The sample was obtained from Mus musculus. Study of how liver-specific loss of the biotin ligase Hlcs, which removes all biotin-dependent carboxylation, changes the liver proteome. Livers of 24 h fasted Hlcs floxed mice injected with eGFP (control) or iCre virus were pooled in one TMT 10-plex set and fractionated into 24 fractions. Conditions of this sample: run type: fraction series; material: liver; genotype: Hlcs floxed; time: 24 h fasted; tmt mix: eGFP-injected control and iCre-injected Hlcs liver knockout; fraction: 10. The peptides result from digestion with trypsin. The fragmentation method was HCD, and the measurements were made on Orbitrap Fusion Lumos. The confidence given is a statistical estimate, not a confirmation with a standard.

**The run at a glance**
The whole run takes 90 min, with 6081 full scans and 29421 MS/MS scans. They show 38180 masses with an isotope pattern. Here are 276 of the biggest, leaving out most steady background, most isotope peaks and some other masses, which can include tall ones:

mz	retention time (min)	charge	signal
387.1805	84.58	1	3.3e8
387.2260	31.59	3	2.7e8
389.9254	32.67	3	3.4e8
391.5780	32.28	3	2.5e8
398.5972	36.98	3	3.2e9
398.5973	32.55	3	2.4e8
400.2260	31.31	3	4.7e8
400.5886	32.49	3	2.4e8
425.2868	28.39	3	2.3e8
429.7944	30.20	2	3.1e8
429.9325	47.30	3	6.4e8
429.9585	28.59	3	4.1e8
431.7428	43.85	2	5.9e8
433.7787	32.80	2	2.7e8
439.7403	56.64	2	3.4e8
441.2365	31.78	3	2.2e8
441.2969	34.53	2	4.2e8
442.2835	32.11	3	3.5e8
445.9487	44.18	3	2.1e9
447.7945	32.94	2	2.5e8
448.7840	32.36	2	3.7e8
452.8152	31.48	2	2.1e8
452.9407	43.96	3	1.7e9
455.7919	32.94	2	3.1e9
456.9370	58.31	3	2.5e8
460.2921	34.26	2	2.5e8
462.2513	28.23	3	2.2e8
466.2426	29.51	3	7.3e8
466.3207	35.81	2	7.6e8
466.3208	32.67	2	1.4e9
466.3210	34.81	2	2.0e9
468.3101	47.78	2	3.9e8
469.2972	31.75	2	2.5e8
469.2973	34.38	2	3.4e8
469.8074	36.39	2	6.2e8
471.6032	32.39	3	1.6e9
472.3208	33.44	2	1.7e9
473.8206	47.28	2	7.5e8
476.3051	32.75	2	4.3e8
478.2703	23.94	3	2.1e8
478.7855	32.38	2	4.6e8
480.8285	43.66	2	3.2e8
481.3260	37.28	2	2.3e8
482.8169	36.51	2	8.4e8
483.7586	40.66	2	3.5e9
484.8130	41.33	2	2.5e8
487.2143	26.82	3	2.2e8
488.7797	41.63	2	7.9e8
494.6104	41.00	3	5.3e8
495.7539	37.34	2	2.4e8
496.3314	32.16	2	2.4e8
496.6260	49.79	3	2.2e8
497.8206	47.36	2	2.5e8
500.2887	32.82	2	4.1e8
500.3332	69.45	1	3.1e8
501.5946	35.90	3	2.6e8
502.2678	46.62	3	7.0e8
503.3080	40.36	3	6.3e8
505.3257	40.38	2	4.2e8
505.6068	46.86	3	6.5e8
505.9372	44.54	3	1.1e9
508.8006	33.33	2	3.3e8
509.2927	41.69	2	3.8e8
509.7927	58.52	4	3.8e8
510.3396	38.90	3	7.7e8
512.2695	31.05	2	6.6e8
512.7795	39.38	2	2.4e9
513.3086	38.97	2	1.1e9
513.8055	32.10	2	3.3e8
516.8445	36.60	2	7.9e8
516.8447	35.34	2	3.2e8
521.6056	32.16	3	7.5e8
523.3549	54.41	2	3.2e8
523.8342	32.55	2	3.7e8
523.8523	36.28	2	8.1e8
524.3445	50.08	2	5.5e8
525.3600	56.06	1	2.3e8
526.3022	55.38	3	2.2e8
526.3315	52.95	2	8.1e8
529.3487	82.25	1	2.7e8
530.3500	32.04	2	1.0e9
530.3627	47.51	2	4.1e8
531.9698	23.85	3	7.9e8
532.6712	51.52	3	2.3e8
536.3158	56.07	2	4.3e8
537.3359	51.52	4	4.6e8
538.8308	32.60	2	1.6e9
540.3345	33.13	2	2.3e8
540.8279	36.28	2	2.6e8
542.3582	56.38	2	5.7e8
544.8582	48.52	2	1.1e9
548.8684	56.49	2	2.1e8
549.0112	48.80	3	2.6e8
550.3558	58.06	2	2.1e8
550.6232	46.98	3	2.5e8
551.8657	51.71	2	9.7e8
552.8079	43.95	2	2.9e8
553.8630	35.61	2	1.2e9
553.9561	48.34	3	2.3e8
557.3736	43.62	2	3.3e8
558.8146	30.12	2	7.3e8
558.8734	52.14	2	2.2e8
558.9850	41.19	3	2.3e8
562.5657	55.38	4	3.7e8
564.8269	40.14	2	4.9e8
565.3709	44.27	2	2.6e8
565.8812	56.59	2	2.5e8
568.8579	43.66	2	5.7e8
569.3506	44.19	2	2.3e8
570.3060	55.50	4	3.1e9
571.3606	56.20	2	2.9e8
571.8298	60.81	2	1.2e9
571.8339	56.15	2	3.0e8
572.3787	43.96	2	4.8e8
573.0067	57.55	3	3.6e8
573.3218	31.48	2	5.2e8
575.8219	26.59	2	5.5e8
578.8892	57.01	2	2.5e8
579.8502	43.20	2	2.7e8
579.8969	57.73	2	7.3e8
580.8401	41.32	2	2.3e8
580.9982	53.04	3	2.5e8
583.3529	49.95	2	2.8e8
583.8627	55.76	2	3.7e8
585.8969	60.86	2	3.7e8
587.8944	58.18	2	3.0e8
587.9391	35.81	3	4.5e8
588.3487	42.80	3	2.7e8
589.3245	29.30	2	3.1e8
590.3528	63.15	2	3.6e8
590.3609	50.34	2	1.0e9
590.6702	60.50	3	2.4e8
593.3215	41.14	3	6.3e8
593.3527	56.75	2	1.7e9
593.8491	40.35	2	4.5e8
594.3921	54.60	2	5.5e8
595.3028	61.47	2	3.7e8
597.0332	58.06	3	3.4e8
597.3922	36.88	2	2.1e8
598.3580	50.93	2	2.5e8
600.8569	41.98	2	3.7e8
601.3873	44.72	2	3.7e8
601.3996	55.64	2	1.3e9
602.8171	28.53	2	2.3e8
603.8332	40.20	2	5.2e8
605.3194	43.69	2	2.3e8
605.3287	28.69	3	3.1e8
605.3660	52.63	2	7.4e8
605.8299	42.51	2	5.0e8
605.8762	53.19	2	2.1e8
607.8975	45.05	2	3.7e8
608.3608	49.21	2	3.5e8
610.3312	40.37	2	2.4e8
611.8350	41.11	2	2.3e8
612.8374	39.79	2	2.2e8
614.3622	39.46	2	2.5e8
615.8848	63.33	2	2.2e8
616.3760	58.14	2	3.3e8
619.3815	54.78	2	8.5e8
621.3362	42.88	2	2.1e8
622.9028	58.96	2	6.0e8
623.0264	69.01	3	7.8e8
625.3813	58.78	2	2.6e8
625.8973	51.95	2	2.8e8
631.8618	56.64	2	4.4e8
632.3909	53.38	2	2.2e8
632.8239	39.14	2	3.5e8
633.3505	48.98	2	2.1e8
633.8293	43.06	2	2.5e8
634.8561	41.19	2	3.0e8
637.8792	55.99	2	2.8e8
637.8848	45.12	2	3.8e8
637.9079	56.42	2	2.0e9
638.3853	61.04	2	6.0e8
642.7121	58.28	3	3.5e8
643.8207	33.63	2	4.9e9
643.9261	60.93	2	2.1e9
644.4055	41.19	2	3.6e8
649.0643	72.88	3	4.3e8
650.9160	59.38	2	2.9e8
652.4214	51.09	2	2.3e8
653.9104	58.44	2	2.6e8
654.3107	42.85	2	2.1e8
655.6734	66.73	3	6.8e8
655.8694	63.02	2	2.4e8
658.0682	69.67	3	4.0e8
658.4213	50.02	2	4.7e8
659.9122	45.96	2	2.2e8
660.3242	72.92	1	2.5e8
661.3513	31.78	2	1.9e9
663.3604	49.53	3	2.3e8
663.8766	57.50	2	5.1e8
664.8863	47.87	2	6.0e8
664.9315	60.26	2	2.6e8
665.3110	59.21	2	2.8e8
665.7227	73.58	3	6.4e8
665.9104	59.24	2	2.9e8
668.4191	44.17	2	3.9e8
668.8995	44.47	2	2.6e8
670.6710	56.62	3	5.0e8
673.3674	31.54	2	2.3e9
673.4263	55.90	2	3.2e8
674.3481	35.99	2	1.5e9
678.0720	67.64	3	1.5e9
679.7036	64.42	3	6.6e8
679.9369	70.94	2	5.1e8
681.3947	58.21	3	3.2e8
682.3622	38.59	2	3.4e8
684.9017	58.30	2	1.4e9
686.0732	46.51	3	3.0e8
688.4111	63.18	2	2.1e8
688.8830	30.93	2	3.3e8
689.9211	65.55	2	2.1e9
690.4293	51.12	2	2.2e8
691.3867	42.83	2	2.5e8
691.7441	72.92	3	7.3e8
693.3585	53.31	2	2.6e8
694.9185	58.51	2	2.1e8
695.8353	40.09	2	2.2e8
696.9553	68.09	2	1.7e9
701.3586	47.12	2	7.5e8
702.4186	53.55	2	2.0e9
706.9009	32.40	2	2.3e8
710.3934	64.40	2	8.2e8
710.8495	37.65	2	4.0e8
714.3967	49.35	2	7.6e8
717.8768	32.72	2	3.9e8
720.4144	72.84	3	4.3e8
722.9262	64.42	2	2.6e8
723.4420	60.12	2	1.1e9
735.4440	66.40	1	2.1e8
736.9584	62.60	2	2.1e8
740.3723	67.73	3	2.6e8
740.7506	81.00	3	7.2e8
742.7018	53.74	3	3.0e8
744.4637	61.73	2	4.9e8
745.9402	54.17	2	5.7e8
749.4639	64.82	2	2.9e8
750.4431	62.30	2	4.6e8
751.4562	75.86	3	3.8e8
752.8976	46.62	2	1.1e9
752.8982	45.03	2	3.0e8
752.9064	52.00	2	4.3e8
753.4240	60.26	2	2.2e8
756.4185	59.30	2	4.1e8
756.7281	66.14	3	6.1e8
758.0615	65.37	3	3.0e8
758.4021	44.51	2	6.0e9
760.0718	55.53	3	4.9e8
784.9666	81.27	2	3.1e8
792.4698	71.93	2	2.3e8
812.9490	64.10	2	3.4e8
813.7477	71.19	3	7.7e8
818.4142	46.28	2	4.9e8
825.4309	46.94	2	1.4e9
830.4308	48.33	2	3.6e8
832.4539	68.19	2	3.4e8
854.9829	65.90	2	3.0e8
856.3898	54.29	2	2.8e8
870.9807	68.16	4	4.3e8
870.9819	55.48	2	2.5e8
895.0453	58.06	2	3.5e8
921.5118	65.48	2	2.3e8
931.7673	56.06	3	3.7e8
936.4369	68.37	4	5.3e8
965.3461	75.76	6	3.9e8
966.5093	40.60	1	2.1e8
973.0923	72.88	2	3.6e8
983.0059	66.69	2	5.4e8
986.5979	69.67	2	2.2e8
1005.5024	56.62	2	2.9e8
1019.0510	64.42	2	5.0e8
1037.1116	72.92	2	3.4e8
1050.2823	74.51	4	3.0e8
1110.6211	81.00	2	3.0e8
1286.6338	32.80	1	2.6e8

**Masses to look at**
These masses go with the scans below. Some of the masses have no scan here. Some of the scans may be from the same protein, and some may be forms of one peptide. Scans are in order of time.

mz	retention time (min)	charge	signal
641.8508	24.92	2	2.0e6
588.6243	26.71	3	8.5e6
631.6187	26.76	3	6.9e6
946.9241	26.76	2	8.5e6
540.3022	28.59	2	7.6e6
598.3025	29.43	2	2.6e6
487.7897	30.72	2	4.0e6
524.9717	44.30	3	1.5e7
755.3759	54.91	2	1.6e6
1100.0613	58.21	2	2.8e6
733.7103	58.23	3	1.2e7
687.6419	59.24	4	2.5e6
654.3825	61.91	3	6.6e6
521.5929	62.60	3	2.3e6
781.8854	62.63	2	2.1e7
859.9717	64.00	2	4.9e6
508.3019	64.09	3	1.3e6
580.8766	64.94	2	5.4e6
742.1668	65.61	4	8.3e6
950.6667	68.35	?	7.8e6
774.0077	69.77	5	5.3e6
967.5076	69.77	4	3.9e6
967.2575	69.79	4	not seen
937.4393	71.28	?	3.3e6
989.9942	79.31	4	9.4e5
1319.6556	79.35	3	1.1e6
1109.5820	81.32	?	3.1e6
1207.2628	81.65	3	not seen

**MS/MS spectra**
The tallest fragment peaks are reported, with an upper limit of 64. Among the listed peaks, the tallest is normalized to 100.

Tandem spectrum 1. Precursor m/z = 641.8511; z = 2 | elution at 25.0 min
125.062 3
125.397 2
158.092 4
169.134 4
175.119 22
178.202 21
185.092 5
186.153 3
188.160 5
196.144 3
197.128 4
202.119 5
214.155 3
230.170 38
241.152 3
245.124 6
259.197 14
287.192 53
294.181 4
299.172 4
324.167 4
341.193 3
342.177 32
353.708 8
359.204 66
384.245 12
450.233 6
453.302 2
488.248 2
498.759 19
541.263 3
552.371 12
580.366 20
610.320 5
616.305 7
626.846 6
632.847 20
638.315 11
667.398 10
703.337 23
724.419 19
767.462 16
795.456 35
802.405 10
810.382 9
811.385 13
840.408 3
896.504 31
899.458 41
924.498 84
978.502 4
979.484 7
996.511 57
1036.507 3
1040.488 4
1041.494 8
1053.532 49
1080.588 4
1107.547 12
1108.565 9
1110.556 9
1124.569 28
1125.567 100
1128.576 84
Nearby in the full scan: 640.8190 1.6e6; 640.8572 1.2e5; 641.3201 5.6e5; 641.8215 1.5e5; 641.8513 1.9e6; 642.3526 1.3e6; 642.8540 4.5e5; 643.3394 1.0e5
Shortlist: {"[+229.1629]-GPPVSGAEPSR": "very high, 99%"}
Explained peaks: 158.092 -> y(1)-NH3; 169.134 -> int PV-CO; 175.119 -> y(1); 185.092 -> int PS; 197.128 -> int PV; 230.170 -> whole tag; 245.124 -> y(2)-NH3; 259.197 -> a(1); 287.192 -> b(1); 294.181 -> int PPV; 341.193 -> y(3)-H2O; 342.177 -> y(3)-NH3; 359.204 -> y(3); 384.245 -> b(2); 450.233 -> y(9)++; 453.302 -> a(3); 488.248 -> y(4); 498.759 -> y(10)++; 541.263 -> int PVSGAE; 552.371 -> a(4); 580.366 -> b(4); 616.305 -> y(6); 632.847 -> p-H2O++; 667.398 -> b(5); 703.337 -> y(7); 724.419 -> b(6); 767.462 -> a(7); 795.456 -> b(7); 802.405 -> y(8); 896.504 -> a(8); 899.458 -> y(9); 924.498 -> b(8); 978.502 -> y(10)-H2O; 979.484 -> y(10)-NH3; 996.511 -> y(10)

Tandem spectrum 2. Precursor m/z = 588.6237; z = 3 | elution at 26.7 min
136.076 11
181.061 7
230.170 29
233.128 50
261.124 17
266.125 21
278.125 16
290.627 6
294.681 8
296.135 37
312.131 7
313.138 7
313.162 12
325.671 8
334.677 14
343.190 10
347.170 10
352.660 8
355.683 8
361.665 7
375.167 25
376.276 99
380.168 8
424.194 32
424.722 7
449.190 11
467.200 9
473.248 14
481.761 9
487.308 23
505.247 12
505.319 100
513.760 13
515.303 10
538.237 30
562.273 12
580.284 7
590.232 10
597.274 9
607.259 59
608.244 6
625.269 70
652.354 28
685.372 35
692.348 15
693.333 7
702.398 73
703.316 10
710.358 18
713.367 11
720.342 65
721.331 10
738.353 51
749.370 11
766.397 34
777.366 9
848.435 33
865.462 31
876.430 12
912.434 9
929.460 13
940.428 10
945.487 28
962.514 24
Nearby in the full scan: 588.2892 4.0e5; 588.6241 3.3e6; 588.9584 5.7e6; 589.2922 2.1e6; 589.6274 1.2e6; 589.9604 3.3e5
Shortlist: {"SAHQNSLPYNM[+15.9949]EK[+229.1629]": "very high, 99%"}
Explained peaks: 136.076 -> imm Y; 230.170 -> whole tag; 233.128 -> int PY-CO; 261.124 -> int PY; 266.125 -> int HQ; 278.125 -> b(3)-H2O; 296.135 -> b(3); 313.138 -> b(6)++; 375.167 -> int PYN; 376.276 -> y(1); 380.168 -> int HQN; 424.194 -> b(4); 467.200 -> int HQNS; 481.761 -> y(6)-CH4SO++; 487.308 -> y(2)-H2O; 505.247 -> y(6)-NH3++; 505.319 -> y(2); 513.760 -> y(6)++; 538.237 -> b(5); 597.274 -> a(6); 607.259 -> b(6)-H2O; 608.244 -> b(6)-NH3; 625.269 -> b(6); 652.354 -> y(3); 702.398 -> y(4)-CH4SO; 710.358 -> a(7); 720.342 -> b(7)-H2O; 721.331 -> b(7)-NH3; 738.353 -> b(7); 749.370 -> y(4)-NH3; 766.397 -> y(4); 865.462 -> y(5)-CH4SO; 912.434 -> y(5)-NH3; 929.460 -> y(5); 962.514 -> y(6)-CH4SO

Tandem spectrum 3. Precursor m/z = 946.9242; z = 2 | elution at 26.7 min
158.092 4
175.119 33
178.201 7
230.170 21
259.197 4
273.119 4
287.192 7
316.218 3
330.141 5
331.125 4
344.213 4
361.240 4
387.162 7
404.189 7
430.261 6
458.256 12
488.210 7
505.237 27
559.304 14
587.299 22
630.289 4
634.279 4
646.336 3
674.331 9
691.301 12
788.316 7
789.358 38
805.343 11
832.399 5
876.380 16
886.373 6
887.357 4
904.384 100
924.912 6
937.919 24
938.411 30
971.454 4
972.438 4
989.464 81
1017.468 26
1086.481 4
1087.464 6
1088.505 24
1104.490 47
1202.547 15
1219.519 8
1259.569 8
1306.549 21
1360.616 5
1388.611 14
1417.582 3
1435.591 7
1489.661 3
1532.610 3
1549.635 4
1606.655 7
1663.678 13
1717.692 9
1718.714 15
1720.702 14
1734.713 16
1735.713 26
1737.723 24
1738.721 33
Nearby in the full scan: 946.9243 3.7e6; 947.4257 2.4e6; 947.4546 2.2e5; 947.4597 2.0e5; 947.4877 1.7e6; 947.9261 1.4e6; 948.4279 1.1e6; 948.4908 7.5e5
Shortlist: {"[+229.1629]-GGNESDDLANGETGGDR": "very high, 99%"}
Explained peaks: 158.092 -> y(1)-NH3; 175.119 -> y(1); 230.170 -> whole tag; 259.197 -> a(1); 273.119 -> y(2)-NH3; 287.192 -> b(1); 316.218 -> a(2); 330.141 -> y(3)-NH3; 331.125 -> int NES; 344.213 -> b(2); 387.162 -> y(4)-NH3; 404.189 -> y(4); 430.261 -> a(3); 458.256 -> b(3); 488.210 -> y(5)-NH3; 505.237 -> y(5); 559.304 -> a(4); 587.299 -> b(4); 634.279 -> y(6); 646.336 -> a(5); 674.331 -> b(5); 691.301 -> y(7); 788.316 -> y(8)-NH3; 789.358 -> b(6); 805.343 -> y(8); 876.380 -> y(9); 886.373 -> b(7)-H2O; 887.357 -> b(7)-NH3; 904.384 -> b(7); 937.919 -> p-H2O++; 938.411 -> p-NH3++; 971.454 -> y(10)-H2O; 972.438 -> y(10)-NH3; 989.464 -> y(10); 1017.468 -> b(8); 1086.481 -> y(11)-H2O; 1087.464 -> y(11)-NH3; 1088.505 -> b(9); 1104.490 -> y(11); 1202.547 -> b(10); 1219.519 -> y(12); 1259.569 -> b(11); 1306.549 -> y(13); 1360.616 -> a(12); 1388.611 -> b(12); 1417.582 -> y(14)-H2O; 1435.591 -> y(14); 1489.661 -> b(13); 1532.610 -> y(15)-NH3; 1549.635 -> y(15); 1606.655 -> y(16)

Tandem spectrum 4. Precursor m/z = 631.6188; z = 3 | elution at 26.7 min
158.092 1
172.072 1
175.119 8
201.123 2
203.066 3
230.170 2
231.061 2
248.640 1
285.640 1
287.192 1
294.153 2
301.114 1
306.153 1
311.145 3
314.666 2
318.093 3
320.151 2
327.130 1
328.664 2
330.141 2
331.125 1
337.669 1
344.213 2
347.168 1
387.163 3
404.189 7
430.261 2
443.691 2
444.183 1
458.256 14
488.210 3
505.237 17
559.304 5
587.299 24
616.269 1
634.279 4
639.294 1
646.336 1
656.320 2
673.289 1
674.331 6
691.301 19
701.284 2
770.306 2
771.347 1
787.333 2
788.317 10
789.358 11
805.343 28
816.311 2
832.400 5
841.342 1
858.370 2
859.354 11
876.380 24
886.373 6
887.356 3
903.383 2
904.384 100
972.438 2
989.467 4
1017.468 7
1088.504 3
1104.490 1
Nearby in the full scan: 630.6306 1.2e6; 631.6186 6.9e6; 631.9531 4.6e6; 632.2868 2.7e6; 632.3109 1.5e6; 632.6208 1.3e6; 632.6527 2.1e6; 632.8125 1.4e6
Same neutral mass as scan 3, at another charge and at about the same time. The peaks in common include that scan's y(4), y(5), y(6), y(7), y(8), y(9), y(10) and y(11).
Shortlist: {"[+229.1629]-GGNESDDLANGETGGDR": "very high, 99%"}
Explained peaks: 158.092 -> y(1)-NH3; 172.072 -> int GN; 175.119 -> y(1); 203.066 -> int SD; 230.170 -> whole tag; 231.061 -> int DD; 287.192 -> b(1); 301.114 -> int GNE; 318.093 -> int SDD; 330.141 -> y(3)-NH3; 331.125 -> int NES; 344.213 -> b(2); 347.168 -> y(3); 387.163 -> y(4)-NH3; 404.189 -> y(4); 430.261 -> a(3); 458.256 -> b(3); 488.210 -> y(5)-NH3; 505.237 -> y(5); 559.304 -> a(4); 587.299 -> b(4); 616.269 -> y(6)-H2O; 634.279 -> y(6); 646.336 -> a(5); 656.320 -> b(5)-H2O; 673.289 -> y(7)-H2O; 674.331 -> b(5); 691.301 -> y(7); 771.347 -> b(6)-H2O; 787.333 -> y(8)-H2O; 788.317 -> y(8)-NH3; 789.358 -> b(6); 805.343 -> y(8); 858.370 -> y(9)-H2O; 859.354 -> y(9)-NH3; 876.380 -> y(9); 886.373 -> b(7)-H2O; 887.356 -> b(7)-NH3; 904.384 -> b(7); 972.438 -> y(10)-NH3; 989.467 -> y(10); 1017.468 -> b(8); 1088.504 -> b(9); 1104.490 -> y(11)

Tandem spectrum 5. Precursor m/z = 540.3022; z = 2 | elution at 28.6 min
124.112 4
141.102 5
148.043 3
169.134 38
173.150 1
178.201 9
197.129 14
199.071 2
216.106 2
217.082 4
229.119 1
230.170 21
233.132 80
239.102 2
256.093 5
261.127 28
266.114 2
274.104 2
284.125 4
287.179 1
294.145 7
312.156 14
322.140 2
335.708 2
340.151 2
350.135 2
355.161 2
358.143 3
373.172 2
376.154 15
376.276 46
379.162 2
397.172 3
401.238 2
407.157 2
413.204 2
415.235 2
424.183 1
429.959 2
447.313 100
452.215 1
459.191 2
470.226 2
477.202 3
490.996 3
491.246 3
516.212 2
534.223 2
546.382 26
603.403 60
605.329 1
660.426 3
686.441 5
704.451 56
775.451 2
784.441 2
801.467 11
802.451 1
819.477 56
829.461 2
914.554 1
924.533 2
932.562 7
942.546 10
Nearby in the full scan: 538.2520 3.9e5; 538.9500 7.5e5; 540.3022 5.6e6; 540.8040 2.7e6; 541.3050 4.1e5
Shortlist: {"M[+15.9949]LDTGVAK[+229.1629]": "very high, 99%"}
Explained peaks: 197.129 -> b(2)-CH4SO; 199.071 -> int DT-H2O; 217.082 -> int DT; 229.119 -> int LD; 230.170 -> whole tag; 233.132 -> a(2); 256.093 -> int DTG-H2O; 261.127 -> b(2); 274.104 -> int DTG; 312.156 -> b(3)-CH4SO; 358.143 -> b(3)-H2O; 373.172 -> int DTGV; 376.154 -> b(3); 376.276 -> y(1); 401.238 -> y(6)-H2O++; 413.204 -> b(4)-CH4SO; 447.313 -> y(2); 459.191 -> b(4)-H2O; 470.226 -> b(5)-CH4SO; 477.202 -> b(4); 516.212 -> b(5)-H2O; 534.223 -> b(5); 546.382 -> y(3); 603.403 -> y(4); 686.441 -> y(5)-H2O; 704.451 -> y(5); 801.467 -> y(6)-H2O; 802.451 -> y(6)-NH3; 819.477 -> y(6); 914.554 -> y(7)-H2O; 932.562 -> y(7)

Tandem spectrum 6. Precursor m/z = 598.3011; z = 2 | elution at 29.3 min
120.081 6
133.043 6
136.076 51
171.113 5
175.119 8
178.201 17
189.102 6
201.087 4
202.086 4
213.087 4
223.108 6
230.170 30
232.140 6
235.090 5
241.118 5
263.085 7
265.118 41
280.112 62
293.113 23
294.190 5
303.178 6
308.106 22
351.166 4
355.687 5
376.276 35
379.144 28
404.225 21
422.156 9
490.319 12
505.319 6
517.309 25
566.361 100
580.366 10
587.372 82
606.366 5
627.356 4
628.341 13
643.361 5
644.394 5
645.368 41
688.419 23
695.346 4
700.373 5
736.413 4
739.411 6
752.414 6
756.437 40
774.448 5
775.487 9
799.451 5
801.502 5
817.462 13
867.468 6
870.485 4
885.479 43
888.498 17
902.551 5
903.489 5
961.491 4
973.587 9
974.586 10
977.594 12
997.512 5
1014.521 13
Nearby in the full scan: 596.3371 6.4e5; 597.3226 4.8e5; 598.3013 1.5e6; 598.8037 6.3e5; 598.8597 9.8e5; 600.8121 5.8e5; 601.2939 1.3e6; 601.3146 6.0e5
Shortlist: {"C[+57.0215]FAETPNK[+229.1629]": "very high, 99%"}
Explained peaks: 120.081 -> imm F; 133.043 -> a(1); 230.170 -> whole tag; 280.112 -> a(2); 308.106 -> b(2); 376.276 -> y(1); 379.144 -> b(3); 490.319 -> y(2); 587.372 -> y(3); 688.419 -> y(4); 799.451 -> y(5)-H2O; 817.462 -> y(5); 870.485 -> y(6)-H2O; 888.498 -> y(6)

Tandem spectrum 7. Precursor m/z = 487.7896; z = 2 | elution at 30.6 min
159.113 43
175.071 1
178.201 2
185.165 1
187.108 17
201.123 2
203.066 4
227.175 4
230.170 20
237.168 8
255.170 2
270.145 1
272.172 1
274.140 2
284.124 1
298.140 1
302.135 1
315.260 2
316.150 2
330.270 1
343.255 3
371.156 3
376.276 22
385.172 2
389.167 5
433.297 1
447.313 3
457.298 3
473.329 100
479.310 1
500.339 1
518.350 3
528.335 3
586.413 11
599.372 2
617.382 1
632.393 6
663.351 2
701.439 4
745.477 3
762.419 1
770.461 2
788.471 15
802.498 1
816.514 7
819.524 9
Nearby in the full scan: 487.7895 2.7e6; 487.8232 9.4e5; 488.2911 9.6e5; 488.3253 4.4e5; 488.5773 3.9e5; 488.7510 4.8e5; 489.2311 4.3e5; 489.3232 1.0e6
Shortlist: {"SVESVPK[+229.1629]": "high, 90%"}
Explained peaks: 159.113 -> a(2); 187.108 -> b(2); 230.170 -> whole tag; 298.140 -> b(3)-H2O; 316.150 -> b(3); 376.276 -> y(1); 385.172 -> b(4)-H2O; 473.329 -> y(2); 770.461 -> y(5)-H2O; 788.471 -> y(5)

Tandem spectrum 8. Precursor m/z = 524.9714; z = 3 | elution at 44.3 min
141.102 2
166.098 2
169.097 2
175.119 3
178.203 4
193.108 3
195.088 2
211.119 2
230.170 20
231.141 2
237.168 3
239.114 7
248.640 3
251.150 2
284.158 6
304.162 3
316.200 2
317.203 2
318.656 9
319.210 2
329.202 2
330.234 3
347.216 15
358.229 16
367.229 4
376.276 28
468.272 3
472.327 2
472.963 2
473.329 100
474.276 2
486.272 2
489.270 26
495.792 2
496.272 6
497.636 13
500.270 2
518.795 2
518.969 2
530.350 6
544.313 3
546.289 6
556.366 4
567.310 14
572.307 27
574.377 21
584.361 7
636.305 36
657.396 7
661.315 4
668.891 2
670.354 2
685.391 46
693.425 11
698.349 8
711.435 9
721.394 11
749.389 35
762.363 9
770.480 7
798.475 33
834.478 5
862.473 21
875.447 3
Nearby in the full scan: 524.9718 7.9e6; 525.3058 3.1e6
Shortlist: {"[+229.1629]-QMM[+15.9949]LIHTPK[+229.1629]": "very high, 98%"}
Explained peaks: 211.119 -> int HT-CO; 230.170 -> whole tag; 237.168 -> y(2)++; 239.114 -> int HT; 251.150 -> int IH; 330.234 -> a(1); 347.216 -> y(4)-H2O++; 358.229 -> b(1); 376.276 -> y(1); 473.329 -> y(2); 489.270 -> b(2); 500.270 -> b(6)++; 518.969 -> p-H2O+++; 556.366 -> y(3)-H2O; 572.307 -> b(3)-CH4SO; 574.377 -> y(3); 636.305 -> b(3); 685.391 -> b(4)-CH4SO; 693.425 -> y(4)-H2O; 711.435 -> y(4); 721.394 -> a(4); 749.389 -> b(4); 798.475 -> b(5)-CH4SO; 834.478 -> a(5); 862.473 -> b(5)

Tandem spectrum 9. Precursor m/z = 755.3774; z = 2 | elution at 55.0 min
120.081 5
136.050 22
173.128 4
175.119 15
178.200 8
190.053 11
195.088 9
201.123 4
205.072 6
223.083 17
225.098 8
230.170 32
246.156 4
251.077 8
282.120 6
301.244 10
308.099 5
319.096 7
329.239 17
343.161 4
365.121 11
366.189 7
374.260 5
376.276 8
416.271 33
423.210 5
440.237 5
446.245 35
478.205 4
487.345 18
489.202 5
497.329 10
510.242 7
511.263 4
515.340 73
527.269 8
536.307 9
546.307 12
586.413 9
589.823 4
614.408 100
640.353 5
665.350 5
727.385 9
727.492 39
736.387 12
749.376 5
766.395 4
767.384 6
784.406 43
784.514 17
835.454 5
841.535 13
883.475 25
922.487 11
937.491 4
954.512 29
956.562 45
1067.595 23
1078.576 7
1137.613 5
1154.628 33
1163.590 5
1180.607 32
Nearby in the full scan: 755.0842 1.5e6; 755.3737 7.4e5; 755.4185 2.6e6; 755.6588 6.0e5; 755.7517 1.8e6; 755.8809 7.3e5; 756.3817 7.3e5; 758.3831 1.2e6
Shortlist: {"[+42.0106]-M[+15.9949]EIGVSVAEC[+57.0215]K[+229.1629]": "high, 90%"}
Explained peaks: 190.053 -> b(1); 230.170 -> whole tag; 319.096 -> b(2); 376.276 -> y(1); 489.202 -> b(4); 536.307 -> y(2); 665.350 -> y(3); 736.387 -> y(4); 835.454 -> y(5); 922.487 -> y(6); 1078.576 -> y(8)

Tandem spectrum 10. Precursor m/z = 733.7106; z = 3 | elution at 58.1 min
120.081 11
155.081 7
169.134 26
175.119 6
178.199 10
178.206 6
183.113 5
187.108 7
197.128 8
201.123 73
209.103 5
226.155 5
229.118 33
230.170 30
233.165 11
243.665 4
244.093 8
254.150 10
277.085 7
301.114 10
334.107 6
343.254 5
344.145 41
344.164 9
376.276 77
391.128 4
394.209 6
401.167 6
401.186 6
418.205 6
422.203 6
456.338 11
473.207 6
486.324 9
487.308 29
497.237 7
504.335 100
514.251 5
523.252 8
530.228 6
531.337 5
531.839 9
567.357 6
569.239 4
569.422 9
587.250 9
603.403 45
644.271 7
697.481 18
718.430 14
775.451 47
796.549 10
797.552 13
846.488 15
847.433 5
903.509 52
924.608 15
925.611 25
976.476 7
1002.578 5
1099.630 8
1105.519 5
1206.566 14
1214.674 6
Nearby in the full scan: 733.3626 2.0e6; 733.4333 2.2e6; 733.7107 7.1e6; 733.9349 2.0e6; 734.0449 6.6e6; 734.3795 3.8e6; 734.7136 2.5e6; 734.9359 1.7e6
Shortlist: {"DIDLGPVM[+15.9949]EGGPVGAGDVQK[+229.1629]": "high, 95%"}
Explained peaks: 155.081 -> int GP; 169.134 -> int PV-CO; 197.128 -> int PV; 201.123 -> a(2); 229.118 -> b(2); 230.170 -> whole tag; 244.093 -> int EGG; 254.150 -> int GPV; 277.085 -> int M[+15.9949]E; 301.114 -> int GAGD; 334.107 -> int M[+15.9949]EG; 344.145 -> b(3); 344.164 -> int PVM[+15.9949]; 376.276 -> y(1); 391.128 -> int M[+15.9949]EGG; 401.186 -> int GPVM[+15.9949]; 473.207 -> int PVM[+15.9949]E; 486.324 -> y(2)-H2O; 487.308 -> y(2)-NH3; 497.237 -> int PVGAGD; 504.335 -> y(2); 514.251 -> b(5); 530.228 -> int PVM[+15.9949]EG; 587.250 -> int PVM[+15.9949]EGG; 603.403 -> y(3); 718.430 -> y(4); 775.451 -> y(5); 846.488 -> y(6); 903.509 -> y(7); 1002.578 -> y(8); 1099.630 -> y(9)

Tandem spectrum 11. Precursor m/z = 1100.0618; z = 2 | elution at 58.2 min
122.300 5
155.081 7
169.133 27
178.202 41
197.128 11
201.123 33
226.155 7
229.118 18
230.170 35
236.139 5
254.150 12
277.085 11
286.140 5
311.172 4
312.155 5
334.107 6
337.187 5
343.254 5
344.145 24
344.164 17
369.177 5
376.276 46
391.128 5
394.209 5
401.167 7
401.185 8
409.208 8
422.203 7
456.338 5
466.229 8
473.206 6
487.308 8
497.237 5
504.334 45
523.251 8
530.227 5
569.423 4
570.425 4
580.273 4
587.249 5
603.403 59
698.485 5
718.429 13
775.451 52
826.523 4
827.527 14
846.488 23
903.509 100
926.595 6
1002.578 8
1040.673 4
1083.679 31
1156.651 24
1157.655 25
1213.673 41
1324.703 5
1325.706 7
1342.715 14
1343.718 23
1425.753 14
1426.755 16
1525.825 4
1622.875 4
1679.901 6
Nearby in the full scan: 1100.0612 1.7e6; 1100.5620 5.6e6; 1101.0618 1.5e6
The same neutral mass as scan 10, in a different charge state and at about the same time. The peaks in common include scan 10's y(1), y(2), y(3), y(4), y(5), y(6), y(7) and y(8).
Shortlist: {"DIDLGPVM[+15.9949]EGGPVGAGDVQK[+229.1629]": "very high, 98%"}
Explained peaks: 155.081 -> int GP; 169.133 -> int PV-CO; 197.128 -> int PV; 201.123 -> a(2); 229.118 -> b(2); 230.170 -> whole tag; 254.150 -> int GPV; 277.085 -> int M[+15.9949]E; 286.140 -> int DLG; 311.172 -> int GGPV; 334.107 -> int M[+15.9949]EG; 344.145 -> b(3); 344.164 -> int PVM[+15.9949]; 376.276 -> y(1); 391.128 -> int M[+15.9949]EGG; 401.185 -> int GPVM[+15.9949]; 473.206 -> int PVM[+15.9949]E; 487.308 -> y(2)-NH3; 497.237 -> int PVGAGD; 504.334 -> y(2); 530.227 -> int PVM[+15.9949]EG; 587.249 -> int PVM[+15.9949]EGG; 603.403 -> y(3); 718.429 -> y(4); 775.451 -> y(5); 846.488 -> y(6); 903.509 -> y(7); 1002.578 -> y(8); 1156.651 -> y(10); 1157.655 -> y(10) iso1; 1213.673 -> y(11); 1324.703 -> y(12)-H2O; 1325.706 -> y(12)-H2O iso1; 1342.715 -> y(12); 1343.718 -> y(12) iso1; 1425.753 -> y(13)-CH4SO; 1426.755 -> y(13)-CH4SO iso1

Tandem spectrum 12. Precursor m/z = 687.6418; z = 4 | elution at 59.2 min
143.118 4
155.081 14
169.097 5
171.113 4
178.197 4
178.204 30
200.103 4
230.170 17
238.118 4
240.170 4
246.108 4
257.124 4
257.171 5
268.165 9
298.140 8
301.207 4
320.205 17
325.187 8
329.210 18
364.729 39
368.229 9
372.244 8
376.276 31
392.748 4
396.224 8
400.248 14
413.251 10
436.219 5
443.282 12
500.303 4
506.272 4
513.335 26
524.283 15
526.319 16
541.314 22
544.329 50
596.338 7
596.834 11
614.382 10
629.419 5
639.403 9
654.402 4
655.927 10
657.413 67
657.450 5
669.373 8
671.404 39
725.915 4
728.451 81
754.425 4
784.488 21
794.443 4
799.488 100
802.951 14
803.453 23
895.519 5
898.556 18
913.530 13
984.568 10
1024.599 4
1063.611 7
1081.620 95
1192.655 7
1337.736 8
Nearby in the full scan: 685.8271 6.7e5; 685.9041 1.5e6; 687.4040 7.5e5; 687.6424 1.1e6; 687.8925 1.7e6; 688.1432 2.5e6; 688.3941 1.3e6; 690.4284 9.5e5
Shortlist: {"[+229.1629]-AAATLAAVSGTPGLGAQPAELGTHK[+229.1629]": "very high, 99%"}
Explained peaks: 143.118 -> int AV-CO; 155.081 -> int PG; 169.097 -> int PA; 171.113 -> int AV; 200.103 -> int AQ; 230.170 -> whole tag; 246.108 -> int SGT; 257.124 -> int GAQ; 257.171 -> y(2)++; 268.165 -> int PGL; 298.140 -> int PAE; 301.207 -> b(1); 325.187 -> int PGLG; 372.244 -> b(2); 376.276 -> y(1); 392.748 -> y(5)++; 396.224 -> int PGLGA; 443.282 -> b(3); 513.335 -> y(2); 524.283 -> int PGLGAQ; 526.319 -> b(4)-H2O; 541.314 -> y(8)++; 544.329 -> b(4); 596.338 -> y(9)-H2O++; 596.834 -> y(9)-NH3++; 614.382 -> y(3); 629.419 -> a(5); 639.403 -> b(5)-H2O; 657.413 -> b(5); 669.373 -> y(11)++; 671.404 -> y(4); 725.915 -> y(12)++; 728.451 -> b(6); 754.425 -> y(13)++; 784.488 -> y(5); 794.443 -> y(14)-NH3++; 799.488 -> b(7); 802.951 -> y(14)++; 803.453 -> y(14)++ iso1; 895.519 -> y(6)-H2O; 898.556 -> b(8); 913.530 -> y(6); 984.568 -> y(7); 1024.599 -> b(10)-H2O; 1063.611 -> y(8)-H2O; 1081.620 -> y(8); 1192.655 -> y(9)-NH3; 1337.736 -> y(11)

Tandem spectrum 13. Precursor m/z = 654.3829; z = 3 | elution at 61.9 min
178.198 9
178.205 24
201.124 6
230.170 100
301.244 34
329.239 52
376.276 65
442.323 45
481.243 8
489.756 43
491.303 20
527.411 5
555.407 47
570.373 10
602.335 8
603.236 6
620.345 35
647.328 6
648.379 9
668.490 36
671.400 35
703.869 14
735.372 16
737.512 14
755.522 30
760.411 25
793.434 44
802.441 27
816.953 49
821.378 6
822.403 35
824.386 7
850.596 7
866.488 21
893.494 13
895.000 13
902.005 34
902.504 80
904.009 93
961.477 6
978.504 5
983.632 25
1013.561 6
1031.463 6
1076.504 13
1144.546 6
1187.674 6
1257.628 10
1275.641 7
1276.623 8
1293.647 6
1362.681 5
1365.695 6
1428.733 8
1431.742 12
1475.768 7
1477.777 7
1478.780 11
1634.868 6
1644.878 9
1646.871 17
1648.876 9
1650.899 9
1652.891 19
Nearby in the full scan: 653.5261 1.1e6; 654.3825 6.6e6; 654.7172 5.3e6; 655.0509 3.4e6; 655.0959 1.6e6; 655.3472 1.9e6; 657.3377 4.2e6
Shortlist: {"[+229.1629]-VIILSLDRSDEDK[+229.1629]": "very high, 99%"}
Explained peaks: 201.124 -> int LS; 230.170 -> whole tag; 301.244 -> a(1); 329.239 -> b(1); 376.276 -> y(1); 442.323 -> b(2); 481.243 -> y(6)-NH3++; 489.756 -> y(6)++; 491.303 -> y(2); 527.411 -> a(3); 555.407 -> b(3); 570.373 -> b(8)++; 602.335 -> y(3)-H2O; 620.345 -> y(3); 647.328 -> y(9)++; 648.379 -> p-H2O+++; 668.490 -> b(4); 671.400 -> b(10)++; 703.869 -> y(10)++; 735.372 -> y(4); 737.512 -> b(5)-H2O; 755.522 -> b(5); 760.411 -> y(11)++; 793.434 -> b(12)++; 816.953 -> y(12)++; 822.403 -> y(5); 850.596 -> b(6)-H2O; 961.477 -> y(6)-NH3; 978.504 -> y(6); 983.632 -> b(7); 1076.504 -> y(7)-NH3; 1275.641 -> y(9)-H2O; 1276.623 -> y(9)-NH3; 1293.647 -> y(9)

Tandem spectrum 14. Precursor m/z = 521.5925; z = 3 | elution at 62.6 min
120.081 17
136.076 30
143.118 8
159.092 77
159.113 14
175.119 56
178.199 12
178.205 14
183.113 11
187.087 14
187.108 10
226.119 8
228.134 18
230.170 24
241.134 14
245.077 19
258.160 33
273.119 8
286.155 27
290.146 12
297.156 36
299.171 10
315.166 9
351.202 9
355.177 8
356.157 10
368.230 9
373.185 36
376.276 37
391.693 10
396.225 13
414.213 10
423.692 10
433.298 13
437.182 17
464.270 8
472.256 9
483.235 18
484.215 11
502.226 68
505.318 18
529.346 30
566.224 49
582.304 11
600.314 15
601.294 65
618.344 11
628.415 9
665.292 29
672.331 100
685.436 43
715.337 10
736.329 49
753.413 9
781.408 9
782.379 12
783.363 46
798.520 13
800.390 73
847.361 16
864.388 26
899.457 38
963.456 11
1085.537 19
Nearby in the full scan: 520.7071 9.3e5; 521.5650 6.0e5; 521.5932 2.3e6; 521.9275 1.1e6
Shortlist: {"AGVSVWVQAVEM[+15.9949]DR": "very high, 99%"}
Explained peaks: 159.092 -> imm W; 175.119 -> y(1); 228.134 -> b(3); 273.119 -> y(2)-NH3; 290.146 -> y(2); 297.156 -> b(4)-H2O; 299.171 -> int VQA; 315.166 -> b(4); 373.185 -> y(3)-CH4SO; 396.225 -> b(5)-H2O; 414.213 -> int WVQ; 423.692 -> y(7)-H2O++; 437.182 -> y(3); 472.256 -> int VSVW; 502.226 -> y(4)-CH4SO; 566.224 -> y(4); 582.304 -> b(6)-H2O; 600.314 -> b(6); 601.294 -> y(5)-CH4SO; 665.292 -> y(5); 672.331 -> y(6)-CH4SO; 736.329 -> y(6); 800.390 -> y(7)-CH4SO; 847.361 -> y(7)-NH3; 864.388 -> y(7); 899.457 -> y(8)-CH4SO; 963.456 -> y(8); 1085.537 -> y(9)-CH4SO

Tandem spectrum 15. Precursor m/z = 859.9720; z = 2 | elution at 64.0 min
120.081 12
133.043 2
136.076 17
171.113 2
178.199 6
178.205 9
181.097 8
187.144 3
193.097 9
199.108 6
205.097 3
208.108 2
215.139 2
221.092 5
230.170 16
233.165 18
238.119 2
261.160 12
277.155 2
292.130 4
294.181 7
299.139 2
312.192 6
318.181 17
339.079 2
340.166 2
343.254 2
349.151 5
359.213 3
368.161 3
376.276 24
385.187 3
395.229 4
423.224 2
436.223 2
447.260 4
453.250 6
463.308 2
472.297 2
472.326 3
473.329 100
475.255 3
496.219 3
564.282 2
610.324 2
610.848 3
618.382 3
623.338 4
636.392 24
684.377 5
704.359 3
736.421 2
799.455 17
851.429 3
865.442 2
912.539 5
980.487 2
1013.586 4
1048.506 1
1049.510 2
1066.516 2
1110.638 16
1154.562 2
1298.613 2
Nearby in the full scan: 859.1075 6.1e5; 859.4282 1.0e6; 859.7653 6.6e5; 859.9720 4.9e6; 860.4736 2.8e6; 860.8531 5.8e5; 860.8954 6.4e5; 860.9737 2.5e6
Shortlist: {"LFGYQPTIYYPK[+229.1629]": "very high, 99%"}
Explained peaks: 120.081 -> imm F; 136.076 -> imm Y; 171.113 -> int PT-CO; 181.097 -> int PT-H2O; 187.144 -> int TI-CO; 193.097 -> int GY-CO; 199.108 -> int PT; 205.097 -> int FG; 215.139 -> int TI; 221.092 -> int GY; 230.170 -> whole tag; 233.165 -> a(2); 261.160 -> b(2); 277.155 -> int IY; 292.130 -> int YQ; 294.181 -> int PTI-H2O; 312.192 -> int PTI; 318.181 -> b(3); 349.151 -> int GYQ; 368.161 -> int FGY; 376.276 -> y(1); 473.329 -> y(2); 475.255 -> int PTIY; 496.219 -> int FGYQ; 610.848 -> y(8)-H2O++; 618.382 -> y(3)-H2O; 636.392 -> y(3); 799.455 -> y(4); 912.539 -> y(5); 1013.586 -> y(6); 1066.516 -> b(9)-NH3; 1110.638 -> y(7)

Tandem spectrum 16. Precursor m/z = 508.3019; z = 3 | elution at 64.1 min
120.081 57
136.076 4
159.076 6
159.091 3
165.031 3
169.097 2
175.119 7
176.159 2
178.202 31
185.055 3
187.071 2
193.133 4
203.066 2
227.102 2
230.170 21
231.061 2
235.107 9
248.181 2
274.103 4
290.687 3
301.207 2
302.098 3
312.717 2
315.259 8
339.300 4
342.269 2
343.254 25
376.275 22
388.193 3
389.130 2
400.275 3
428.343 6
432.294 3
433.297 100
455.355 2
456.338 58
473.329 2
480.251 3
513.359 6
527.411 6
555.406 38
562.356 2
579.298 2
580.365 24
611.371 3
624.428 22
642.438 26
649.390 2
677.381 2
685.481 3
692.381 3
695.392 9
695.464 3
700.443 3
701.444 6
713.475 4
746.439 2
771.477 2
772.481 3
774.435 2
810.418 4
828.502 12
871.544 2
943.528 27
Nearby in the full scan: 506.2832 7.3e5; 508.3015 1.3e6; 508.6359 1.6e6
Shortlist: {"[+229.1629]-LLVSADDFGK[+229.1629]": "very high, 99%"}
Explained peaks: 120.081 -> imm F; 159.076 -> int SA; 187.071 -> int AD; 203.066 -> int DD-CO; 230.170 -> whole tag; 231.061 -> int DD; 274.103 -> int SAD; 290.687 -> y(3)++; 302.098 -> int ADD; 315.259 -> a(1); 343.254 -> b(1); 376.275 -> y(1); 389.130 -> int SADD; 428.343 -> a(2); 433.297 -> y(2); 456.338 -> b(2); 527.411 -> a(3); 555.406 -> b(3); 562.356 -> y(3)-H2O; 580.365 -> y(3); 624.428 -> b(4)-H2O; 642.438 -> b(4); 677.381 -> y(4)-H2O; 685.481 -> a(5); 695.392 -> y(4); 695.464 -> b(5)-H2O; 713.475 -> b(5); 810.418 -> y(5); 828.502 -> b(6); 943.528 -> b(7)

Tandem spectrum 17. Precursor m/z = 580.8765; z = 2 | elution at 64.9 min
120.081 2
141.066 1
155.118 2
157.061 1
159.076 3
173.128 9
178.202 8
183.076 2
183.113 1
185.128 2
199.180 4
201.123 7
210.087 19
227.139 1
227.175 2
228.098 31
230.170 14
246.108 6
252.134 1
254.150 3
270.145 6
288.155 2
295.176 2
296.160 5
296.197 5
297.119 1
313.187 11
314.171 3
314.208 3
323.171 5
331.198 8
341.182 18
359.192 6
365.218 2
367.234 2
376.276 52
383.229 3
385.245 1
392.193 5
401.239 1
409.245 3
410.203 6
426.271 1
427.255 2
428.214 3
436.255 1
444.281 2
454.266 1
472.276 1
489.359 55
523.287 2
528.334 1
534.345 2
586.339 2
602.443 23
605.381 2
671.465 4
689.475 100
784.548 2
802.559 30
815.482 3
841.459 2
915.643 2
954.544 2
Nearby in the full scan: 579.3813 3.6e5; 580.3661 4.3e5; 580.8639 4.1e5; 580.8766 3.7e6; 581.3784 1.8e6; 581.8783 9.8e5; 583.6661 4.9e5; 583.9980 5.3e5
Shortlist: {"ASSLISLLK[+229.1629]": "very high, 99%"}
Explained peaks: 141.066 -> b(2)-H2O; 159.076 -> b(2); 173.128 -> int SL-CO; 183.113 -> int SL-H2O; 199.180 -> int LI-CO; 201.123 -> int SL; 227.175 -> int LI; 228.098 -> b(3)-H2O; 230.170 -> whole tag; 246.108 -> b(3); 270.145 -> int SSL-H2O; 288.155 -> int SSL; 296.197 -> int SLI-H2O; 314.208 -> int SLI; 331.198 -> a(4); 341.182 -> b(4)-H2O; 359.192 -> b(4); 376.276 -> y(1); 401.239 -> int SSLI; 444.281 -> a(5); 454.266 -> b(5)-H2O; 472.276 -> b(5); 489.359 -> y(2); 602.443 -> y(3); 671.465 -> y(4)-H2O; 689.475 -> y(4); 784.548 -> y(5)-H2O; 802.559 -> y(5); 915.643 -> y(6)

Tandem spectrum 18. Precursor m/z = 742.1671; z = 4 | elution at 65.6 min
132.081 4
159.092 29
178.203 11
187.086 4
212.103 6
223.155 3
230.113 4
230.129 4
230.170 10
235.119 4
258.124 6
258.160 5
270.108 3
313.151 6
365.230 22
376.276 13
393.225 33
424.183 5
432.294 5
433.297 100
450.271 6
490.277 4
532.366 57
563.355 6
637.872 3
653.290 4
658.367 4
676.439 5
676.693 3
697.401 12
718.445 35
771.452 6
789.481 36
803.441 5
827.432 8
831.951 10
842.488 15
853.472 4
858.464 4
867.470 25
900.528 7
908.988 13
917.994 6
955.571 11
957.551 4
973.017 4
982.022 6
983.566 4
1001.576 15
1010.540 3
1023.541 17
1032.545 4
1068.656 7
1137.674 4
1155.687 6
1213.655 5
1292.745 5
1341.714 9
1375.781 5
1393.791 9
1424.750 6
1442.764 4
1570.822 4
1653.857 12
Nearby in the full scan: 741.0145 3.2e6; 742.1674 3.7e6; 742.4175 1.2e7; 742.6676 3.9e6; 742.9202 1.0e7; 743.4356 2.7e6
Shortlist: {"AALHPPALAILSHTPDGATQTIAWVGK[+229.1629]": "very high, 99%"}
Explained peaks: 159.092 -> imm W; 212.103 -> int TQ-H2O; 230.113 -> int TQ; 230.129 -> int AW-CO; 230.170 -> whole tag; 235.119 -> int HP; 258.124 -> int AW; 270.108 -> int PDG; 365.230 -> a(4); 376.276 -> y(1); 393.225 -> b(4); 433.297 -> y(2); 450.271 -> int PPALA; 490.277 -> b(5); 532.366 -> y(3); 563.355 -> int PPALAI; 637.872 -> b(13)-H2O++; 658.367 -> b(7); 697.401 -> b(14)++; 718.445 -> y(4); 771.452 -> b(8); 789.481 -> y(5); 803.441 -> b(16)++; 831.951 -> b(17)++; 842.488 -> b(9); 867.470 -> b(18)++; 908.988 -> b(19)-H2O++; 917.994 -> b(19)++; 955.571 -> b(10); 973.017 -> b(20)-H2O++; 982.022 -> b(20)++; 1023.541 -> b(21)-H2O++; 1032.545 -> b(21)++; 1068.656 -> b(11); 1137.674 -> b(12)-H2O; 1155.687 -> b(12); 1292.745 -> b(13); 1375.781 -> b(14)-H2O; 1393.791 -> b(14)

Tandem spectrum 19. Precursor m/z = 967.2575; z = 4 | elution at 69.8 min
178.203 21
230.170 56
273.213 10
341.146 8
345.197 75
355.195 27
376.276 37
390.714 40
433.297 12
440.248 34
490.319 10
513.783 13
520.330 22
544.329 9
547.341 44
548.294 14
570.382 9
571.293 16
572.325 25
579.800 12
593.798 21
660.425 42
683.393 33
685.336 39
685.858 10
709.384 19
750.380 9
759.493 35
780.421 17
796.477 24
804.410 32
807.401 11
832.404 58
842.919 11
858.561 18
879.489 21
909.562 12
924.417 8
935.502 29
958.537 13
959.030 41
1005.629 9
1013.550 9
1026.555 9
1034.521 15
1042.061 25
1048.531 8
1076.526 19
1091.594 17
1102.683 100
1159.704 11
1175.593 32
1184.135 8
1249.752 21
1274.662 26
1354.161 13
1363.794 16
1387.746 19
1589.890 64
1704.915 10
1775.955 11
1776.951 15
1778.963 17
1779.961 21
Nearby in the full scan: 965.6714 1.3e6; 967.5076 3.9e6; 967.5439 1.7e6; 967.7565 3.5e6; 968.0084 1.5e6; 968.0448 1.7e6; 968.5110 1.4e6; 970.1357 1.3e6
Shortlist: {"[+229.1629]-DNLHAVFC[+57.0215]LAENAVGPNATRPDDIHLLYSGK[+229.1629]": "very high, 99%"}
Explained peaks: 230.170 -> whole tag; 345.197 -> b(1); 355.195 -> b(4)++; 376.276 -> y(1); 390.714 -> b(5)++; 433.297 -> y(2); 440.248 -> b(6)++; 513.783 -> b(7)++; 520.330 -> y(3); 544.329 -> a(3); 572.325 -> b(3); 593.798 -> b(8)++; 683.393 -> y(4); 685.858 -> b(10)++; 709.384 -> b(4); 750.380 -> b(11)++; 780.421 -> b(5); 796.477 -> y(5); 807.401 -> b(12)++; 842.919 -> b(13)++; 879.489 -> b(6); 909.562 -> y(6); 1013.550 -> y(16)++; 1026.555 -> b(7); 1042.061 -> y(17)++; 1091.594 -> y(18)++; 1159.704 -> y(8); 1184.135 -> y(20)++; 1354.161 -> b(23)++
Looks chimeric with: [+229.1629]-DPENFPFVVLGNK[+229.1629], 2+, precursor 967.54. Ions: 490.319 -> y(2); 547.341 -> y(3); 571.293 -> b(3); 660.425 -> y(4); 685.336 -> b(4); 759.493 -> y(5); 832.404 -> b(5); 858.561 -> y(6); 1005.629 -> y(7); 1076.526 -> b(7); 1102.683 -> y(8); 1175.593 -> b(8); 1249.752 -> y(9); 1274.662 -> b(9); 1363.794 -> y(10); 1387.746 -> b(10); 1589.890 -> y(12)

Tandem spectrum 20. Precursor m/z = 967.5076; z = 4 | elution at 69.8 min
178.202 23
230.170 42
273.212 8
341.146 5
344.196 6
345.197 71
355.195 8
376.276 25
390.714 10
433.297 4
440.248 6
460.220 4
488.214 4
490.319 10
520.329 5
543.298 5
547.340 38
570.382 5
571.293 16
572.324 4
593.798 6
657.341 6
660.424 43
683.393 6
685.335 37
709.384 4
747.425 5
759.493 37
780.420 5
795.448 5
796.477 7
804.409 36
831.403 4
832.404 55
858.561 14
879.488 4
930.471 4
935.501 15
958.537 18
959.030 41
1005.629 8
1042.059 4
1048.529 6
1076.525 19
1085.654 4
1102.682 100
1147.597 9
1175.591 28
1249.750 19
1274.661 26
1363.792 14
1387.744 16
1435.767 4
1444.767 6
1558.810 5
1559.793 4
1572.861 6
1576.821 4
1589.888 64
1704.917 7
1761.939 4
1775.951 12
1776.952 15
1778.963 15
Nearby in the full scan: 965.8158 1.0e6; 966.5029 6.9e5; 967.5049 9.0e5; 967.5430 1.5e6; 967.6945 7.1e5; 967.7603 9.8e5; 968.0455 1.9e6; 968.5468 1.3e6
Shortlist: {"[+229.1629]-DNLHAVFC[+57.0215]LAENAVGPNATRPDDIHLLYSGK[+229.1629] via the M+1 peak": "high, 90%"}
Explained peaks: 230.170 -> whole tag; 345.197 -> b(1); 355.195 -> b(4)++; 376.276 -> y(1); 390.714 -> b(5)++; 433.297 -> y(2); 440.248 -> b(6)++; 520.329 -> y(3); 572.324 -> b(3); 593.798 -> b(8)++; 683.393 -> y(4); 709.384 -> b(4); 780.420 -> b(5); 796.477 -> y(5); 879.488 -> b(6); 1042.059 -> y(17)++

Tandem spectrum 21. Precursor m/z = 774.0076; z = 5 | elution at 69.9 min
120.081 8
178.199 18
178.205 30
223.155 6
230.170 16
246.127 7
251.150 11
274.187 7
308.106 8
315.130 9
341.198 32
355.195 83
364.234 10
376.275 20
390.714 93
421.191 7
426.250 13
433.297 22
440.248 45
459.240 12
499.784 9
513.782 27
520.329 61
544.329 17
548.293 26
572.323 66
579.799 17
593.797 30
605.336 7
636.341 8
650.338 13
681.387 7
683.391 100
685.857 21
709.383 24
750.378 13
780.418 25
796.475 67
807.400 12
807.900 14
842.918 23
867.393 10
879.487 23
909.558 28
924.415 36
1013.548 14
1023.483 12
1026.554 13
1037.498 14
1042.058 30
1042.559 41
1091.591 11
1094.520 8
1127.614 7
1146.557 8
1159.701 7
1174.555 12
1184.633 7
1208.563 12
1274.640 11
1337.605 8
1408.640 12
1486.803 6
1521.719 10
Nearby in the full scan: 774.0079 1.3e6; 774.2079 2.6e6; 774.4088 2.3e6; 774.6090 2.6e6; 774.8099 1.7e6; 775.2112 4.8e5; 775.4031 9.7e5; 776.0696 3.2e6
The same neutral mass as scan 19, in a different charge state and at about the same time. The peaks in common include that scan's y(3), y(4), y(5), y(6), y(8), y(16)++, y(17)++ and y(18)++.
Shortlist: {"[+229.1629]-DNLHAVFC[+57.0215]LAENAVGPNATRPDDIHLLYSGK[+229.1629]": "very high, 99%"}
Explained peaks: 120.081 -> imm F; 223.155 -> int LH-CO; 230.170 -> whole tag; 251.150 -> int LH; 308.106 -> int FC[+57.0215]; 315.130 -> int AEN; 355.195 -> b(4)++; 364.234 -> int IHL; 376.275 -> y(1); 390.714 -> b(5)++; 421.191 -> int FC[+57.0215]L; 433.297 -> y(2); 440.248 -> b(6)++; 459.240 -> b(2); 513.782 -> b(7)++; 520.329 -> y(3); 544.329 -> a(3); 572.323 -> b(3); 593.797 -> b(8)++; 650.338 -> b(9)++; 681.387 -> a(4); 683.391 -> y(4); 685.857 -> b(10)++; 709.383 -> b(4); 750.378 -> b(11)++; 780.418 -> b(5); 796.475 -> y(5); 807.400 -> b(12)++; 807.900 -> b(12)++ iso1; 842.918 -> b(13)++; 879.487 -> b(6); 909.558 -> y(6); 1013.548 -> y(16)++; 1026.554 -> b(7); 1042.058 -> y(17)++; 1042.559 -> y(17)++ iso1; 1091.591 -> y(18)++; 1159.701 -> y(8); 1486.803 -> y(11)

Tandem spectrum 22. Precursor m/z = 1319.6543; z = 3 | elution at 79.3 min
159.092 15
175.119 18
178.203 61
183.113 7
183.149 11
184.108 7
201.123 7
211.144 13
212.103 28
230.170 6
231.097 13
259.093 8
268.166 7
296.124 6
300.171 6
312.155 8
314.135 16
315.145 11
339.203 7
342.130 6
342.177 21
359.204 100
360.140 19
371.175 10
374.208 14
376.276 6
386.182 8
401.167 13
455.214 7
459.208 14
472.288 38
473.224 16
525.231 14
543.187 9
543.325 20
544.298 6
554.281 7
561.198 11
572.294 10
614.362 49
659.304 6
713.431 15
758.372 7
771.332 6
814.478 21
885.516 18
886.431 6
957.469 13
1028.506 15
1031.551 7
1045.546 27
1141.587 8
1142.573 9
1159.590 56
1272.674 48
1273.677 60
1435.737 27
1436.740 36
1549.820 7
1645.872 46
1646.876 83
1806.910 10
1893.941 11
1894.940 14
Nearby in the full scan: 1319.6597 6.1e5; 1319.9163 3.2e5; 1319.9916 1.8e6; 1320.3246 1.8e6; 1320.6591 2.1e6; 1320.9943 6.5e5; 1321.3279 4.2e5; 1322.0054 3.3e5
Shortlist: {"VTEELWQAALATLNPNPTDSC[+57.0215]PLYLNC[+57.0215]ATVAALPSR": "very high, 99%"}
Explained peaks: 159.092 -> imm W; 175.119 -> y(1); 183.113 -> b(2)-H2O; 183.149 -> int PL-CO; 184.108 -> int NP-CO; 201.123 -> b(2); 211.144 -> int PL; 212.103 -> int NP; 231.097 -> int TE; 259.093 -> int EE; 296.124 -> int PTD-H2O; 300.171 -> int LW; 312.155 -> b(3)-H2O; 314.135 -> int PTD; 315.145 -> int WQ; 342.130 -> int TEE-H2O; 342.177 -> y(3)-NH3; 359.204 -> y(3); 360.140 -> int TEE; 371.175 -> int C[+57.0215]PL; 374.208 -> int PLY; 386.182 -> int WQA; 401.167 -> int PTDS; 459.208 -> b(4); 472.288 -> y(4); 473.224 -> int TEEL; 525.231 -> int PNPTD; 543.325 -> y(5); 544.298 -> a(5); 554.281 -> b(5)-H2O; 561.198 -> int PTDSC[+57.0215]; 572.294 -> b(5); 614.362 -> y(6); 713.431 -> y(7); 758.372 -> b(6); 814.478 -> y(8); 885.516 -> y(9); 886.431 -> b(7); 957.469 -> b(8); 1028.506 -> b(9); 1045.546 -> y(10); 1141.587 -> b(10); 1142.573 -> y(11)-NH3; 1159.590 -> y(11); 1272.674 -> y(12); 1273.677 -> y(12) iso1; 1435.737 -> y(13); 1436.740 -> y(13) iso1; 1645.872 -> y(15); 1646.876 -> y(15) iso1

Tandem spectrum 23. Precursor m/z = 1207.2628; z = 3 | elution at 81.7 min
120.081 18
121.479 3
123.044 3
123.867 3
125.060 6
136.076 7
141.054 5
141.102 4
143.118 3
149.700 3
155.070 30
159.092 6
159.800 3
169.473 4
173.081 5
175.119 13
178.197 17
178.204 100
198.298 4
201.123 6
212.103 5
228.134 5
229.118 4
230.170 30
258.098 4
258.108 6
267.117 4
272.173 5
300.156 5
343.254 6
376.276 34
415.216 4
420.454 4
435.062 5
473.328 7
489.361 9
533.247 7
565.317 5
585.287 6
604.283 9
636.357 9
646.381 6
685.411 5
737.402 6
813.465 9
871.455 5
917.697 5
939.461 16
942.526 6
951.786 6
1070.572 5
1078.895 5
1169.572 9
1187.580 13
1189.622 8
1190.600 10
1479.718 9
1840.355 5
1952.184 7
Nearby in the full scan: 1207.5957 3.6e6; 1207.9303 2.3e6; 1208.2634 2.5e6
Shortlist: none found

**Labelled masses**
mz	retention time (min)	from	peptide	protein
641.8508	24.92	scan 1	[+229.1629]-GPPVSGAEPSR	Araf
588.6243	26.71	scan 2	SAHQNSLPYNM[+15.9949]EK[+229.1629]	Mia3
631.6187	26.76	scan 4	[+229.1629]-GGNESDDLANGETGGDR	Mia3
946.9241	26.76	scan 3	[+229.1629]-GGNESDDLANGETGGDR	Mia3
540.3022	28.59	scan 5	M[+15.9949]LDTGVAK[+229.1629]	Mia3
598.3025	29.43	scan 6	C[+57.0215]FAETPNK[+229.1629]	Eftud2
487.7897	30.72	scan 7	SVESVPK[+229.1629]	Adh5
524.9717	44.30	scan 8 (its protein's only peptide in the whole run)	[+229.1629]-QMM[+15.9949]LIHTPK[+229.1629]	Mtatp6 (rests on one peptide)
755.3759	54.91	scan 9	[+42.0106]-M[+15.9949]EIGVSVAEC[+57.0215]K[+229.1629]	Pakap
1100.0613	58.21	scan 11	DIDLGPVM[+15.9949]EGGPVGAGDVQK[+229.1629]	Mia3
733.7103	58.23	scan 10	DIDLGPVM[+15.9949]EGGPVGAGDVQK[+229.1629]	Mia3
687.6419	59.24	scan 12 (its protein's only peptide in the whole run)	[+229.1629]-AAATLAAVSGTPGLGAQPAELGTHK[+229.1629]	Irf2bp2 (rests on one peptide)
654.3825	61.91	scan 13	[+229.1629]-VIILSLDRSDEDK[+229.1629]	Eif4g2
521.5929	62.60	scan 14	AGVSVWVQAVEM[+15.9949]DR	Stard10
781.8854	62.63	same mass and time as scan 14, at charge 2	AGVSVWVQAVEM[+15.9949]DR	Stard10
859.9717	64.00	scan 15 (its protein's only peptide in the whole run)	LFGYQPTIYYPK[+229.1629]	Naxe (rests on one peptide)
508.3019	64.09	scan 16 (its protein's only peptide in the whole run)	[+229.1629]-LLVSADDFGK[+229.1629]	Eml2 (rests on one peptide)
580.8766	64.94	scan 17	ASSLISLLK[+229.1629]	Eif4g2
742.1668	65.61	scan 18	AALHPPALAILSHTPDGATQTIAWVGK[+229.1629]	Npepl1
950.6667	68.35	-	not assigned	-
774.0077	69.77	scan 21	[+229.1629]-DNLHAVFC[+57.0215]LAENAVGPNATRPDDIHLLYSGK[+229.1629]	Npepl1
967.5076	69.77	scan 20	[+229.1629]-DNLHAVFC[+57.0215]LAENAVGPNATRPDDIHLLYSGK[+229.1629] via the M+1 peak	Npepl1
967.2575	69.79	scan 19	[+229.1629]-DNLHAVFC[+57.0215]LAENAVGPNATRPDDIHLLYSGK[+229.1629]	Npepl1
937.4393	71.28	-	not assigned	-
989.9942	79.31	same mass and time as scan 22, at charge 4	VTEELWQAALATLNPNPTDSC[+57.0215]PLYLNC[+57.0215]ATVAALPSR	Npepl1
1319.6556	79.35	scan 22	VTEELWQAALATLNPNPTDSC[+57.0215]PLYLNC[+57.0215]ATVAALPSR	Npepl1
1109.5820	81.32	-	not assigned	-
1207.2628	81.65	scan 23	not assigned	-

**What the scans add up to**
- Scans 2, 3, 4, 5, 10 and 11: 4 peptides of Transport and Golgi organization protein 1 homolog (Mia3, Q8BI84). These scans cover residues 942-954, 974-981, 1135-1154 and 1454-1470 of its 1930 residues.
- Scans 13 and 17: 2 peptides of Eukaryotic translation initiation factor 4 gamma 2 (Eif4g2, Q62448). These scans cover residues 584-596 and 599-607 of its 906 residues.
- Scans 18, 19, 20, 21 and 22: 3 peptides of Probable aminopeptidase NPEPL1 (Npepl1, Q6NSR8). These scans cover residues 47-82, 234-260 and 304-334 of its 524 residues.